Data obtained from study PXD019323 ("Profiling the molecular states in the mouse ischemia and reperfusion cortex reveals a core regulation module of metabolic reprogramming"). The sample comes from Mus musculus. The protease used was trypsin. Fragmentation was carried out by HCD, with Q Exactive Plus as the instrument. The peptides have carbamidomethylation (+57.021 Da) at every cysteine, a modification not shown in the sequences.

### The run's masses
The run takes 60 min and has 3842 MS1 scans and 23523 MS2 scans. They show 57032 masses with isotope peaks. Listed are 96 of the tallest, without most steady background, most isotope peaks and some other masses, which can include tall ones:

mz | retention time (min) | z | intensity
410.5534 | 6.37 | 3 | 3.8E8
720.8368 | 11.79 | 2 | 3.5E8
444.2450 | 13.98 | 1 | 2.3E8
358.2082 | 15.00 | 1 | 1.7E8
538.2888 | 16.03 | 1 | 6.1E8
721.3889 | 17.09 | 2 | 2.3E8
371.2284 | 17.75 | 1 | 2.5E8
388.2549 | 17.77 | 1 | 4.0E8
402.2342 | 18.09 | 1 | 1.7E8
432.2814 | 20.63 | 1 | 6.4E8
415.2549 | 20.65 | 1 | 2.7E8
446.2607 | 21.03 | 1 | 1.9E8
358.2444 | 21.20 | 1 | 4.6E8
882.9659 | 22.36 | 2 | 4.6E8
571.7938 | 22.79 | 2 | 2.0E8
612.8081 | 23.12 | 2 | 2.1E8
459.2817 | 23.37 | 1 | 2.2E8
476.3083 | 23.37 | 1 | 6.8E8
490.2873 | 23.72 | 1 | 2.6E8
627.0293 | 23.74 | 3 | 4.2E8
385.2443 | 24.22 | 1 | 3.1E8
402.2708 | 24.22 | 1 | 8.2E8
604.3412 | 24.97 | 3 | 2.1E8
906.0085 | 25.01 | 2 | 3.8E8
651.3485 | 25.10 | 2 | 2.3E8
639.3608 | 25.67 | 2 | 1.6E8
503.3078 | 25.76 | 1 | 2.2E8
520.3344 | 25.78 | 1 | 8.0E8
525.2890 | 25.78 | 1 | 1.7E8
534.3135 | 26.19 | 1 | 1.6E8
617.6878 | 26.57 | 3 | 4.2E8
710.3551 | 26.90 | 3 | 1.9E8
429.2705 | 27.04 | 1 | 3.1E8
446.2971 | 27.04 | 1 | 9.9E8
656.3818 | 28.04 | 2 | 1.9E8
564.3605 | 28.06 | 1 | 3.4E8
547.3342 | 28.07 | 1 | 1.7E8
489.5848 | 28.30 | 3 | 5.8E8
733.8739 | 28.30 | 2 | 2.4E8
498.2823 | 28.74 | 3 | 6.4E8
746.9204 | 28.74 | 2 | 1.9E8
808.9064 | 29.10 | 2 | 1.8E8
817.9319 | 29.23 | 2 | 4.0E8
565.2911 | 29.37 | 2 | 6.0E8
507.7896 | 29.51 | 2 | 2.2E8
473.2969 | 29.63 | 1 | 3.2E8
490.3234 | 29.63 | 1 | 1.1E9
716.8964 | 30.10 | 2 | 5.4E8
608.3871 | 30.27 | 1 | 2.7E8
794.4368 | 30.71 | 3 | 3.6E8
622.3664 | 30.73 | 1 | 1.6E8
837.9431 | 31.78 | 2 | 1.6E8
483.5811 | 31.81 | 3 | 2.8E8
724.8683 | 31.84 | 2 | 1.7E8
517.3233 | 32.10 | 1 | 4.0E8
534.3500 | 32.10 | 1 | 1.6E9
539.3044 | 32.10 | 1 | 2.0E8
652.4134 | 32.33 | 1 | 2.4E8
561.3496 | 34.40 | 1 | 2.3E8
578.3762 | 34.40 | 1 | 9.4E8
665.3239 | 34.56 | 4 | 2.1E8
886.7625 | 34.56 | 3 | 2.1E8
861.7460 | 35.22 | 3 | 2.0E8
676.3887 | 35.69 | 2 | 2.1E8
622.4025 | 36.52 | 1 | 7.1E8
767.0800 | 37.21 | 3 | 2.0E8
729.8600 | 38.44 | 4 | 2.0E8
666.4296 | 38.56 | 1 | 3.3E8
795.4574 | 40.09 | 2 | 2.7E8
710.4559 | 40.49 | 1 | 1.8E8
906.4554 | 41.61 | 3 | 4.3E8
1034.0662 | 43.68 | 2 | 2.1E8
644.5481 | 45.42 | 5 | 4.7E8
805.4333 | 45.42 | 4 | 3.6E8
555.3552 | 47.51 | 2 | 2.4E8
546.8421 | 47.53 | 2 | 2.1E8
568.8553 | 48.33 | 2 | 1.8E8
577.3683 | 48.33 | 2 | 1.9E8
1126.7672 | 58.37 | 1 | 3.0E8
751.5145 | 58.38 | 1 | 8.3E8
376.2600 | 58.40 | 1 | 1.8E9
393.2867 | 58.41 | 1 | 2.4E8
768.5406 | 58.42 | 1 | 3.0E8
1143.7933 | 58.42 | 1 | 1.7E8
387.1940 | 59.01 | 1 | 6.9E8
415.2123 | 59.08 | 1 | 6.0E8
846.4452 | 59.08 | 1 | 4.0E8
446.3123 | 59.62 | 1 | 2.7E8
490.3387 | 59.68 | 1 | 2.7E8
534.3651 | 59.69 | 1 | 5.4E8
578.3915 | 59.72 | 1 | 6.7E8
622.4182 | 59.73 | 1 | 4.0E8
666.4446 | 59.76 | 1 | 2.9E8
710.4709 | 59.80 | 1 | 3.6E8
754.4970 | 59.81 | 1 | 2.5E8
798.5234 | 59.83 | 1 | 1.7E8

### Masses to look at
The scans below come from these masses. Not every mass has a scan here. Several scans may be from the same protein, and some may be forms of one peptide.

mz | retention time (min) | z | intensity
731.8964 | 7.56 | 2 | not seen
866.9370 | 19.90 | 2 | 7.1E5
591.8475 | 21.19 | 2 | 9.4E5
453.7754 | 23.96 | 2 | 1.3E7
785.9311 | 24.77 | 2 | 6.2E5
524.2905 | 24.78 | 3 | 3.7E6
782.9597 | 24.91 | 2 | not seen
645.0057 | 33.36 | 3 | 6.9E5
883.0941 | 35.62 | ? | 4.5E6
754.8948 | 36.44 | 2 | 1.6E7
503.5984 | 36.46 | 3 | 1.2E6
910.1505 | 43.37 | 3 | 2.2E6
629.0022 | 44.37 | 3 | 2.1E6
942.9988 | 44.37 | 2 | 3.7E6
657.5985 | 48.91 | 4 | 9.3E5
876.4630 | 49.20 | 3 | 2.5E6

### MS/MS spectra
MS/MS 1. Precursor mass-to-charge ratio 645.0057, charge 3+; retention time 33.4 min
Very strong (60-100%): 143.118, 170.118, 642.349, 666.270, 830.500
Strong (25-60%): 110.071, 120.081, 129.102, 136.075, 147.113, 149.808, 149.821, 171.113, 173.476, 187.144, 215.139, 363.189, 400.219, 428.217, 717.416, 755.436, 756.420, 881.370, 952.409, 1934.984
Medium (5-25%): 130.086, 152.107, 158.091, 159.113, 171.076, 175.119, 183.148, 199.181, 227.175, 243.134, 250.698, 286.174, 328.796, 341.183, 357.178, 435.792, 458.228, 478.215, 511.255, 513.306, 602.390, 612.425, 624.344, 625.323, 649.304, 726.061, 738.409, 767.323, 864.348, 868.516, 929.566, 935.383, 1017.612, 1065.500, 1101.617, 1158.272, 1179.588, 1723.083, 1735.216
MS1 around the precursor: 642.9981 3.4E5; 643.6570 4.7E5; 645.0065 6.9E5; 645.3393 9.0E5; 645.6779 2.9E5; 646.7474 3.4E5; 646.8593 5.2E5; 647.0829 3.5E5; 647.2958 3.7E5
Annotation:
147.113: y1 +K
363.189: y3 +TD
478.215: y4 +D
666.270: y6 +GM
767.323: y7 +T
881.370: y8 +N
952.409: y9 +A
1065.500: y10 +I
243.134: b2 +IE
357.178: b3 +N
428.217: b4 +A
642.349: b5 +K[+86.0368]
755.436: b6 +I
868.516: b7 +L
129.102: y1-H2O
130.086: y1-NH3
864.348: y8-NH3
935.383: y9-NH3
624.344: b5-H2O
625.323: b5-NH3
738.409: b6-NH3
215.139: a2
400.219: a4
513.306: internal-NAK[+86.0368]I
Plausible peptides:
* IENAK[+86.0368]ILIANTGMDTDK: 90%
Source protein: T-complex protein 1 subunit beta (Cct2, P80314)

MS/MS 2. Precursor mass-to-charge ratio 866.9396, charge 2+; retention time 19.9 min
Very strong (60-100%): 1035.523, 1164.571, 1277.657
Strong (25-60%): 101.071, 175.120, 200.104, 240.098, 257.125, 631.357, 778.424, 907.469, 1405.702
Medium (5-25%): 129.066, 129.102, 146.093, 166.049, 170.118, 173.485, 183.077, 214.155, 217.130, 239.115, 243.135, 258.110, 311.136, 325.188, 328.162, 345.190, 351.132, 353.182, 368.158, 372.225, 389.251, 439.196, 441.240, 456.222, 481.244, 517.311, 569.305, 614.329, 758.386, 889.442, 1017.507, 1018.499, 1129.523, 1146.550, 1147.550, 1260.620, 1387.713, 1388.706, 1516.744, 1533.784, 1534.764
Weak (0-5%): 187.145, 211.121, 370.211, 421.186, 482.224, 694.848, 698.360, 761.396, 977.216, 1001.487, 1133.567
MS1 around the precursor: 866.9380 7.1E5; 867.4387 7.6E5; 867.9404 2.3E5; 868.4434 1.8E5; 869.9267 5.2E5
Annotation:
175.120: y1 +R
389.251: y2 +K[+86.0368]
517.311: y3 +Q
631.357: y4 +N
778.424: y5 +F
907.469: y6 +E
1035.523: y7 +Q
1164.571: y8 +E
1277.657: y9 +L
1405.702: y10 +Q
1533.784: y11 +Q
200.104: b2 +AQ
328.162: b3 +Q
456.222: b4 +Q
569.305: b5 +L
698.360: b6 +E
372.225: y2-NH3
614.329: y4-NH3
761.396: y5-NH3
889.442: y6-H2O
1017.507: y7-H2O
1018.499: y7-NH3
1146.550: y8-H2O
1147.550: y8-NH3
1260.620: y9-NH3
1387.713: y10-H2O
1388.706: y10-NH3
694.848: y10-NH3^2+
1516.744: y11-NH3
758.386: y11-H2O^2+
183.077: b2-NH3
311.136: b3-NH3
439.196: b4-NH3
240.098: internal-EQ-H2O
243.135: internal-LE
257.125: internal-QQ
258.110: internal-EQ
370.211: internal-QQL
101.071: immonium Q
Plausible peptides:
* AQQQLEQEFNQK[+86.0368]R: 90%
Source protein: Rab GTPase-binding effector protein 1 (Rabep1, O35551)

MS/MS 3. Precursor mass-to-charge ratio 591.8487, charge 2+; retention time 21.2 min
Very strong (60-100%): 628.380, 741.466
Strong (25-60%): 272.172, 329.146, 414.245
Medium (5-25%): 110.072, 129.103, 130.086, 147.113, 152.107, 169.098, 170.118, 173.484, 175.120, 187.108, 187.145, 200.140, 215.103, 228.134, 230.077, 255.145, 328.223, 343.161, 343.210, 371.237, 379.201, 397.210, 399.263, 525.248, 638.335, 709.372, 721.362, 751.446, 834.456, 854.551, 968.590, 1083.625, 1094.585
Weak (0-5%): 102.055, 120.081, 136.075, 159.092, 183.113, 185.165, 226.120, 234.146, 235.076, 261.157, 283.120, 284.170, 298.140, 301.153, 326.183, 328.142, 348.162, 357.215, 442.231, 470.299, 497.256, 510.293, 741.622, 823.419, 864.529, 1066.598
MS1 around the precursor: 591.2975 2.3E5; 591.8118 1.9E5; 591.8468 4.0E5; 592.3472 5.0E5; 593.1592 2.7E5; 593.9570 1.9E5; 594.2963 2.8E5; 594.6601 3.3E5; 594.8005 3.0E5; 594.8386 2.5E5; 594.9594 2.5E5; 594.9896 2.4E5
Annotation:
175.120: y1 +R
272.172: y2 +P
343.210: y3 +A
414.245: y4 +A
628.380: y5 +K[+86.0368]
741.466: y6 +I
371.237: y6^2+
854.551: y7 +I
968.590: y8 +N
1083.625: y9 +D
215.103: b2 +VD
329.146: b3 +N
442.231: b4 +I
255.145: y2-NH3
326.183: y3-NH3
1066.598: y9-NH3
751.446: b6-H2O
187.108: a2
301.153: a3
169.098: internal-AP
200.140: internal-NI-CO
228.134: internal-NI
230.077: internal-DN
328.223: internal-IK[+86.0368]
343.161: internal-DNI
357.215: internal-K[+86.0368]AA
399.263: internal-IK[+86.0368]A
470.299: internal-IK[+86.0368]AA
Plausible peptides:
* VDNIIK[+86.0368]AAPR: 90%
Source protein: T-complex protein 1 subunit beta (Cct2, P80314)

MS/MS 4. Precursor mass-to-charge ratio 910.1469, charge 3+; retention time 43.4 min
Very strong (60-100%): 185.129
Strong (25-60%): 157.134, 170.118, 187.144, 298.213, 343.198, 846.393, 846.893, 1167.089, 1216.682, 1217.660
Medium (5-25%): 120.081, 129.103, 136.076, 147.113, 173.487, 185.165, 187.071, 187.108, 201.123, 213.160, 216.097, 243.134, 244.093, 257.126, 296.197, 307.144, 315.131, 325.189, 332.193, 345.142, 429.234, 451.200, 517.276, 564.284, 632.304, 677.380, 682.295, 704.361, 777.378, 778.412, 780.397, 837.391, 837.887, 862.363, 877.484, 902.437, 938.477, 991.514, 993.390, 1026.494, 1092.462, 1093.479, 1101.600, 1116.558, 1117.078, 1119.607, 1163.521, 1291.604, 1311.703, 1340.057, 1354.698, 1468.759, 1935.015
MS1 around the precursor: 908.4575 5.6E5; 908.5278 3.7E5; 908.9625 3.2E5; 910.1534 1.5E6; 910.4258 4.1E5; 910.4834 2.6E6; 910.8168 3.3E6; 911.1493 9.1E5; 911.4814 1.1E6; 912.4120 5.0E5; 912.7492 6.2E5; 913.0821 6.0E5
Annotation:
147.113: y1 +K
307.144: y2 +C
451.200: y4 +GS
564.284: y5 +L
778.412: y6 +K[+86.0368]
877.484: y7 +V
1119.607: y9 +EL
1216.682: y10 +P
1468.759: y12 +DH
185.129: b2 +LA
298.213: b3 +L
129.103: y1-H2O
1101.600: y9-H2O
157.134: a2
216.097: internal-TGG
244.093: internal-GGE
345.142: internal-TGGE
120.081: immonium F
Plausible peptides:
* LALVTGGEIASTFDHPELVK[+86.0368]LGSCK: 90%
Source protein: T-complex protein 1 subunit beta (Cct2, P80314)

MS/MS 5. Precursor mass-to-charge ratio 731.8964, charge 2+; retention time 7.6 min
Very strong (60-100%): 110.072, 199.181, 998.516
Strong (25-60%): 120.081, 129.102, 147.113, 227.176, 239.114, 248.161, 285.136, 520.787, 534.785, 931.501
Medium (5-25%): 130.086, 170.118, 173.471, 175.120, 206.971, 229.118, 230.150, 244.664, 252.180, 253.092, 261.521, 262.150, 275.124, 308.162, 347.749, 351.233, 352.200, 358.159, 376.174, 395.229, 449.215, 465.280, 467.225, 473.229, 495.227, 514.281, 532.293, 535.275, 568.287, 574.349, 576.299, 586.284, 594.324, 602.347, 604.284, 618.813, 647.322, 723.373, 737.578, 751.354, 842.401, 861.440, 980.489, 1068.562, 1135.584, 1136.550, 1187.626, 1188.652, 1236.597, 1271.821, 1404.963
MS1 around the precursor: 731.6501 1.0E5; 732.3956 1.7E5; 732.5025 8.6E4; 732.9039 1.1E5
Annotation:
147.113: y1 +K
248.161: y2 +T
395.229: y3 +F
532.293: y4 +H
647.322: y5 +D
861.440: y6 +K[+86.0368]
998.516: y7 +H
1135.584: y8 +H
568.287: y8^2+
1236.597: y9 +T
618.813: y9^2+
227.176: b2 +LL
465.280: b4 +TH
602.347: b5 +H
931.501: b7 +K[+86.0368]D
1068.562: b8 +H
534.785: b8^2+
129.102: y1-H2O
130.086: y1-NH3
230.150: y2-H2O
514.281: y4-H2O
980.489: y7-H2O
199.181: a2
574.349: a5
723.373: parent-NH3^2+
239.114: internal-TH
253.092: internal-DH
275.124: internal-HH
285.136: internal-HF
352.200: internal-HK[+86.0368]
376.174: internal-THH
467.225: internal-HK[+86.0368]D
604.284: internal-HHK[+86.0368]D
110.072: immonium H
120.081: immonium F
Plausible peptides:
* LLTHHK[+86.0368]DHFTK: 90%
Source protein: T-complex protein 1 subunit beta (Cct2, P80314)

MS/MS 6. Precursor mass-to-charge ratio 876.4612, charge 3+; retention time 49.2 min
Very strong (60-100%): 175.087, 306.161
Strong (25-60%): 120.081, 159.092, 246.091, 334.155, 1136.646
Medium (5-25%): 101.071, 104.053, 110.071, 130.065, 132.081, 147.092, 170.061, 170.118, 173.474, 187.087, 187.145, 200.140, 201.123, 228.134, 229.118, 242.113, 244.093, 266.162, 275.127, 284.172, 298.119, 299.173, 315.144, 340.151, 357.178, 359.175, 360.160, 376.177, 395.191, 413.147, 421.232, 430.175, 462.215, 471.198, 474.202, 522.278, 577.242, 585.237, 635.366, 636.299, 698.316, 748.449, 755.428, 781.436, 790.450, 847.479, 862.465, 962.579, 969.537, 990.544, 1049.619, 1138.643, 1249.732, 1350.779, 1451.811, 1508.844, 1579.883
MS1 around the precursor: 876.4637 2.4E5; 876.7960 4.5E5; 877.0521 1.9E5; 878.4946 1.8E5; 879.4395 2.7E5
Annotation:
284.172: y2 +HK
421.232: y3 +H
522.278: y4 +T
635.366: y5 +L
748.449: y6 +L
962.579: y7 +K[+86.0368]
1049.619: y8 +S
1136.646: y9 +S
1249.732: y10 +L
1350.779: y11 +T
1451.811: y12 +T
1508.844: y13 +G
1579.883: y14 +A
790.450: y14^2+
969.537: y17^2+ +MNI
334.155: b2 +FW
462.215: b3 +Q
577.242: b4 +D
266.162: y2-H2O
781.436: y14-H2O^2+
306.161: a2
200.140: internal-NI-CO
201.123: internal-LS
228.134: internal-NI
229.118: internal-DL
244.093: internal-QD
246.091: internal-MN
275.127: internal-HH
299.173: internal-NIA
315.144: internal-WQ
357.178: internal-QDL
359.175: internal-LMN
360.160: internal-DLM
376.177: internal-THH
430.175: internal-WQD
474.202: internal-DLMN
101.071: immonium Q
104.053: immonium M
110.071: immonium H
120.081: immonium F
159.092: immonium W
Plausible peptides:
* FWQDLMNIAGTTLSSK[+86.0368]LLTHHK: 90%
Source protein: T-complex protein 1 subunit beta (Cct2, P80314)

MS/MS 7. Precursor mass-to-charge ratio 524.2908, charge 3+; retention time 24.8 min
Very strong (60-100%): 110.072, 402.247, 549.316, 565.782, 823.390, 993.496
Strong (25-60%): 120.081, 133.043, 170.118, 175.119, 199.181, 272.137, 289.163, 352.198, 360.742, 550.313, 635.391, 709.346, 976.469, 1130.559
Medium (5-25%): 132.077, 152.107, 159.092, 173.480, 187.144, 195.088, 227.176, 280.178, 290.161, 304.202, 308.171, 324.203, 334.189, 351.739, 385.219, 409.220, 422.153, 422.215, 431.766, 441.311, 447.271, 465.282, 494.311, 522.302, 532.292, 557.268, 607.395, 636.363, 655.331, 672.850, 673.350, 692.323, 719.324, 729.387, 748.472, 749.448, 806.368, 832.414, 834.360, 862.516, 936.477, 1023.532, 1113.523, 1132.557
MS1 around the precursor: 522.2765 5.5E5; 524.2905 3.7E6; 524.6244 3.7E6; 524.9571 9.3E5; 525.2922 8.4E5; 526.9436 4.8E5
Annotation:
175.119: y1 +R
289.163: y2 +N
402.247: y3 +I
549.316: y4 +F
709.346: y5 +C
823.390: y6 +N
936.477: y7 +I
993.496: y8 +G
1130.559: y9 +H
565.782: y9^2+
672.850: y10^2+ +K[+86.0368]
729.387: y11^2+ +L
227.176: b2 +IL
441.311: b3 +K[+86.0368]
635.391: b5 +HG
748.472: b6 +I
862.516: b7 +N
431.766: b7^2+
272.137: y2-NH3
385.219: y3-NH3
532.292: y4-NH3
692.323: y5-NH3
806.368: y6-NH3
976.469: y8-NH3
1113.523: y9-NH3
557.268: y9-NH3^2+
199.181: a2
607.395: a5
195.088: internal-HG
308.171: internal-HGI
324.203: internal-K[+86.0368]H-CO
352.198: internal-K[+86.0368]H
409.220: internal-K[+86.0368]HG
422.153: internal-NCF
422.215: internal-HGIN
465.282: internal-LK[+86.0368]H
522.302: internal-LK[+86.0368]HG
110.072: immonium H
120.081: immonium F
133.043: immonium C(cam)
673.350: y10^2+ isotope
Plausible peptides:
* ILK[+86.0368]HGINCFINR: 90%
Source protein: T-complex protein 1 subunit beta (Cct2, P80314)

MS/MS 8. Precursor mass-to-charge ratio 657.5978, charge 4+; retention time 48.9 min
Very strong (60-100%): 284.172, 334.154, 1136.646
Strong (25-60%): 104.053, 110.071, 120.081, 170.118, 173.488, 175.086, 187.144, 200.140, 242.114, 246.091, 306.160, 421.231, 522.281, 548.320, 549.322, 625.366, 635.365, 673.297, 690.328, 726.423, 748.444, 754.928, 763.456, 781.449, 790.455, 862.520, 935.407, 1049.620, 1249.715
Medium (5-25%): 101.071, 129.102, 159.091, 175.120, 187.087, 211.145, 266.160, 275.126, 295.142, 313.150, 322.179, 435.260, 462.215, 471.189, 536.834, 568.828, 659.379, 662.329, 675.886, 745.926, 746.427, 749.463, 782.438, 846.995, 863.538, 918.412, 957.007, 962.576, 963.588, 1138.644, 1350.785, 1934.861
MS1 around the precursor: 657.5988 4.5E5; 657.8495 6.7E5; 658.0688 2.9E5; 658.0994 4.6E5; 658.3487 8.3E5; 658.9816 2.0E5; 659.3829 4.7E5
The same neutral mass as scan 6, in a different charge state and at about the same time. The peaks in common include scan 6's y5, y6, y7, y8, y9, y10, y11 and y14^2+.
Annotation:
284.172: y2 +HK
421.231: y3 +H
522.281: y4 +T
635.365: y5 +L
748.444: y6 +L
962.576: y7 +K[+86.0368]
1049.620: y8 +S
1136.646: y9 +S
568.828: y9^2+
1249.715: y10 +L
625.366: y10^2+
1350.785: y11 +T
675.886: y11^2+
726.423: y12^2+ +T
754.928: y13^2+ +G
790.455: y14^2+ +A
846.995: y15^2+ +I
334.154: b2 +FW
462.215: b3 +Q
690.328: b5 +DL
935.407: b7 +MN
129.102: y1-H2O
266.160: y2-H2O
745.926: y13-H2O^2+
746.427: y13-NH3^2+
781.449: y14-H2O^2+
673.297: b5-NH3
306.160: a2
662.329: a5
246.091: internal-MN
275.126: internal-HH
101.071: immonium Q
104.053: immonium M
110.071: immonium H
120.081: immonium F
159.091: immonium W
Plausible peptides:
* FWQDLMNIAGTTLSSK[+86.0368]LLTHHK: 90%
Source protein: T-complex protein 1 subunit beta (Cct2, P80314)

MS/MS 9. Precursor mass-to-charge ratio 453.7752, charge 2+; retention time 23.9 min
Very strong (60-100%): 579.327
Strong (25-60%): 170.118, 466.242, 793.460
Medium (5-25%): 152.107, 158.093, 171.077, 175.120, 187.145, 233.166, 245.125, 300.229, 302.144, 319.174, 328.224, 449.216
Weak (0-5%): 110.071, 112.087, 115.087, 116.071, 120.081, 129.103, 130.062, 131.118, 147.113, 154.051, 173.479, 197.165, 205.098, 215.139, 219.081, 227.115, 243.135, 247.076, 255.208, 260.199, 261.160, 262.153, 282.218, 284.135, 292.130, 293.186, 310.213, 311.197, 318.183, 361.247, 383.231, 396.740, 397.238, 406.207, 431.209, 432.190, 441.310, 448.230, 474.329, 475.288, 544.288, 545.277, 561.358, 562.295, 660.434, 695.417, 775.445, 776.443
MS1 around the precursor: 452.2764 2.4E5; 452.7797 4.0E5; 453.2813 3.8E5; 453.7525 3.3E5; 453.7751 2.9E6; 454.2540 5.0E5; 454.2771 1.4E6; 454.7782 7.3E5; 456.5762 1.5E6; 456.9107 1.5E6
Annotation:
175.120: y1 +R
262.153: y2 +S
319.174: y3 +G
466.242: y4 +F
579.327: y5 +I
793.460: y6 +K[+86.0368]
397.238: y6^2+
328.224: b2 +IK[+86.0368]
441.310: b3 +I
158.093: y1-NH3
245.125: y2-NH3
302.144: y3-NH3
448.230: y4-H2O
449.216: y4-NH3
562.295: y5-NH3
775.445: y6-H2O
310.213: b2-H2O
311.197: b2-NH3
300.229: a2
205.098: internal-FG
233.166: internal-IF-CO
261.160: internal-IF
292.130: internal-FGS
318.183: internal-IFG
112.087: immonium R-NH3
120.081: immonium F
Plausible peptides:
* IK[+86.0368]IFGSR: 90%
Source protein: T-complex protein 1 subunit beta (Cct2, P80314)

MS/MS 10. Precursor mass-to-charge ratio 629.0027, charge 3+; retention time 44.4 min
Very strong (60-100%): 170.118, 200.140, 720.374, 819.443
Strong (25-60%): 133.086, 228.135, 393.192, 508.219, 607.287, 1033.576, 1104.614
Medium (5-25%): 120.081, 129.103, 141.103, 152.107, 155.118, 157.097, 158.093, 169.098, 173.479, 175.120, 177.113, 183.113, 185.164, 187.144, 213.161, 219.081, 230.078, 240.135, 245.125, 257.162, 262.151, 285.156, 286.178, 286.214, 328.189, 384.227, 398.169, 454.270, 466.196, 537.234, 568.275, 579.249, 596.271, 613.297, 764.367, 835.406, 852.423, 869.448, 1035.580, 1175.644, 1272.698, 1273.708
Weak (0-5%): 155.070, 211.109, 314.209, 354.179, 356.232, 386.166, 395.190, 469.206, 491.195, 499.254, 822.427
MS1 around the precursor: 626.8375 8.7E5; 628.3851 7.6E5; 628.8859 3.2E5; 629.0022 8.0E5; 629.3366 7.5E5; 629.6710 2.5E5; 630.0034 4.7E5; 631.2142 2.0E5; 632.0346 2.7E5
Annotation:
175.120: y1 +R
262.151: y2 +S
393.192: y3 +M
508.219: y4 +D
607.287: y5 +V
720.374: y6 +L
819.443: y7 +V
1033.576: y8 +K[+86.0368]
1104.614: y9 +A
1175.644: y10 +A
1272.698: y11 +P
228.135: b2 +NI
285.156: b3 +G
384.227: b4 +V
499.254: b5 +D
613.297: b6 +N
852.423: b9 +PAA
158.093: y1-NH3
245.125: y2-NH3
491.195: y4-NH3
211.109: b2-NH3
596.271: b6-NH3
764.367: b8-NH3
835.406: b9-NH3
200.140: a2
257.162: a3
356.232: a4
129.103: internal-GV-CO
141.103: internal-PA-CO
157.097: internal-GV
169.098: internal-PA
185.164: internal-VL-CO
213.161: internal-VL
219.081: internal-MS
230.078: internal-DN
240.135: internal-PAA
286.178: internal-AK[+86.0368]
286.214: internal-K[+86.0368]V-CO
314.209: internal-K[+86.0368]V
328.189: internal-LVD
354.179: internal-NPAA
386.166: internal-GVDN
398.169: internal-DNPA
454.270: internal-PAAK[+86.0368]
1273.708: y11 isotope
Plausible peptides:
* NIGVDNPAAK[+86.0368]VLVDMSR: 90%
Source protein: T-complex protein 1 subunit beta (Cct2, P80314)

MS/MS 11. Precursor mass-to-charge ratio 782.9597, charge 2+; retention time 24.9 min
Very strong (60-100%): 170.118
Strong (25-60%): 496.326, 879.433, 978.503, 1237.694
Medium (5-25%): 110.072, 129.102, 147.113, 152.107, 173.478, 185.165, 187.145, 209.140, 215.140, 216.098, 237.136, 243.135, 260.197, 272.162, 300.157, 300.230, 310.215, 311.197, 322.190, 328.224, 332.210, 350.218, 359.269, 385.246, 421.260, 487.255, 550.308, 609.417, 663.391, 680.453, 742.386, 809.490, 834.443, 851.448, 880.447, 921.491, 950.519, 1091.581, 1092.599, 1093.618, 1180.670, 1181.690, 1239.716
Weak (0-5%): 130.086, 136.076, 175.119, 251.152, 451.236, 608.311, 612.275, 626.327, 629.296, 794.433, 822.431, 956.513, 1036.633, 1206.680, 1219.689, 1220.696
Annotation:
147.113: y1 +K
260.197: y2 +I
359.269: y3 +V
496.326: y4 +H
609.417: y5 +I
680.453: y6 +A
809.490: y7 +E
1036.633: y9 +NL
1180.670: y11 +SG
1237.694: y12 +G
328.224: b2 +LK[+86.0368]
385.246: b3 +G
956.513: b9
129.102: y1-H2O
130.086: y1-NH3
1219.689: y12-H2O
310.215: b2-H2O
311.197: b2-NH3
626.327: b6-NH3
300.230: a2
322.190: internal-AIH
350.218: internal-IHV
421.260: internal-AIHV
110.072: immonium H
1220.696: y12-H2O isotope
Plausible peptides:
* LK[+86.0368]GSGNLEAIHVIK: 90%
Source protein: T-complex protein 1 subunit beta (Cct2, P80314)

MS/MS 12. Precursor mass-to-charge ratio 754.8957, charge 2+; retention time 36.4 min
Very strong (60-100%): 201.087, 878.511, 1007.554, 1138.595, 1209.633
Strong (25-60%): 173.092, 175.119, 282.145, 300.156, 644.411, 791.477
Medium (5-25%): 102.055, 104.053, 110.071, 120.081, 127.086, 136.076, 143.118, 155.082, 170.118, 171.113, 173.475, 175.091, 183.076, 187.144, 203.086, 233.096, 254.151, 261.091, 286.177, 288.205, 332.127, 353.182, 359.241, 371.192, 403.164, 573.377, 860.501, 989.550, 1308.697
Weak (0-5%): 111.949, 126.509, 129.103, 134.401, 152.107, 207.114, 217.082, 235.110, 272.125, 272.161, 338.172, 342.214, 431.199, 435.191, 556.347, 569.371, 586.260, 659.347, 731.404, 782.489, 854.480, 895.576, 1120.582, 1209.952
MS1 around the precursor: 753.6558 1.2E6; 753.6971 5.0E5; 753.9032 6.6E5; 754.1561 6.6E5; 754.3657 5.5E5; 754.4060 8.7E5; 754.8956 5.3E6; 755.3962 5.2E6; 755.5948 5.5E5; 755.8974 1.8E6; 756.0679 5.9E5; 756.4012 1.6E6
Annotation:
175.119: y1 +R
288.205: y2 +L
359.241: y3 +A
573.377: y4 +K[+86.0368]
644.411: y5 +A
791.477: y6 +F
878.511: y7 +S
1007.554: y8 +E
1138.595: y9 +M
1209.633: y10 +A
1308.697: y11 +V
201.087: b2 +EA
300.156: b3 +V
371.192: b4 +A
342.214: y3-NH3
556.347: y4-NH3
860.501: y7-H2O
989.550: y8-H2O
1120.582: y9-H2O
183.076: b2-H2O
282.145: b3-H2O
353.182: b4-H2O
102.055: a1
173.092: a2
272.161: a3
143.118: internal-AV-CO
171.113: internal-AV
175.091: internal-AM-CO
203.086: internal-AM
207.114: internal-SF-CO
217.082: internal-ES
233.096: internal-ME-CO
235.110: internal-SF
261.091: internal-ME
286.177: internal-AK[+86.0368]
332.127: internal-AME
431.199: internal-VAME
435.191: internal-ESFA
104.053: immonium M
120.081: immonium F
Plausible peptides:
* EAVAMESFAK[+86.0368]ALR: 90%
Source protein: T-complex protein 1 subunit beta (Cct2, P80314)

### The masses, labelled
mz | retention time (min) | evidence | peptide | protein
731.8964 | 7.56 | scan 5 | LLTHHK[+86.0368]DHFTK | Cct2
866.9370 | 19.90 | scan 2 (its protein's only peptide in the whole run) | AQQQLEQEFNQK[+86.0368]R | Rabep1 (rests on one peptide)
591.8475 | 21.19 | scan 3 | VDNIIK[+86.0368]AAPR | Cct2
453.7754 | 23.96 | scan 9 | IK[+86.0368]IFGSR | Cct2
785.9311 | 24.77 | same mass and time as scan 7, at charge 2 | ILK[+86.0368]HGINCFINR | Cct2
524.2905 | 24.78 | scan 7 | ILK[+86.0368]HGINCFINR | Cct2
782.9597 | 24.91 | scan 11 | LK[+86.0368]GSGNLEAIHVIK | Cct2
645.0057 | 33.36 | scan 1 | IENAK[+86.0368]ILIANTGMDTDK | Cct2
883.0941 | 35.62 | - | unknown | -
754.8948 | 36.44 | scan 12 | EAVAMESFAK[+86.0368]ALR | Cct2
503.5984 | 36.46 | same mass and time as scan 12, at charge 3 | EAVAMESFAK[+86.0368]ALR | Cct2
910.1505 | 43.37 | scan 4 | LALVTGGEIASTFDHPELVK[+86.0368]LGSCK | Cct2
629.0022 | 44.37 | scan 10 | NIGVDNPAAK[+86.0368]VLVDMSR | Cct2
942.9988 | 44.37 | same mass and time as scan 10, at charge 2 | NIGVDNPAAK[+86.0368]VLVDMSR | Cct2
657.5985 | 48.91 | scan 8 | FWQDLMNIAGTTLSSK[+86.0368]LLTHHK | Cct2
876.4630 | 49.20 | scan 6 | FWQDLMNIAGTTLSSK[+86.0368]LLTHHK | Cct2

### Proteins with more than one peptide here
- Scans 1, 3, 4, 5, 6, 7, 8, 9, 10, 11 and 12: 10 peptides of T-complex protein 1 subunit beta (Cct2, P80314). These scans cover residues 73-89, 155-181, 190-203, 232-255, 282-293, 323-347, 432-444 and 517-526 of its 535 residues.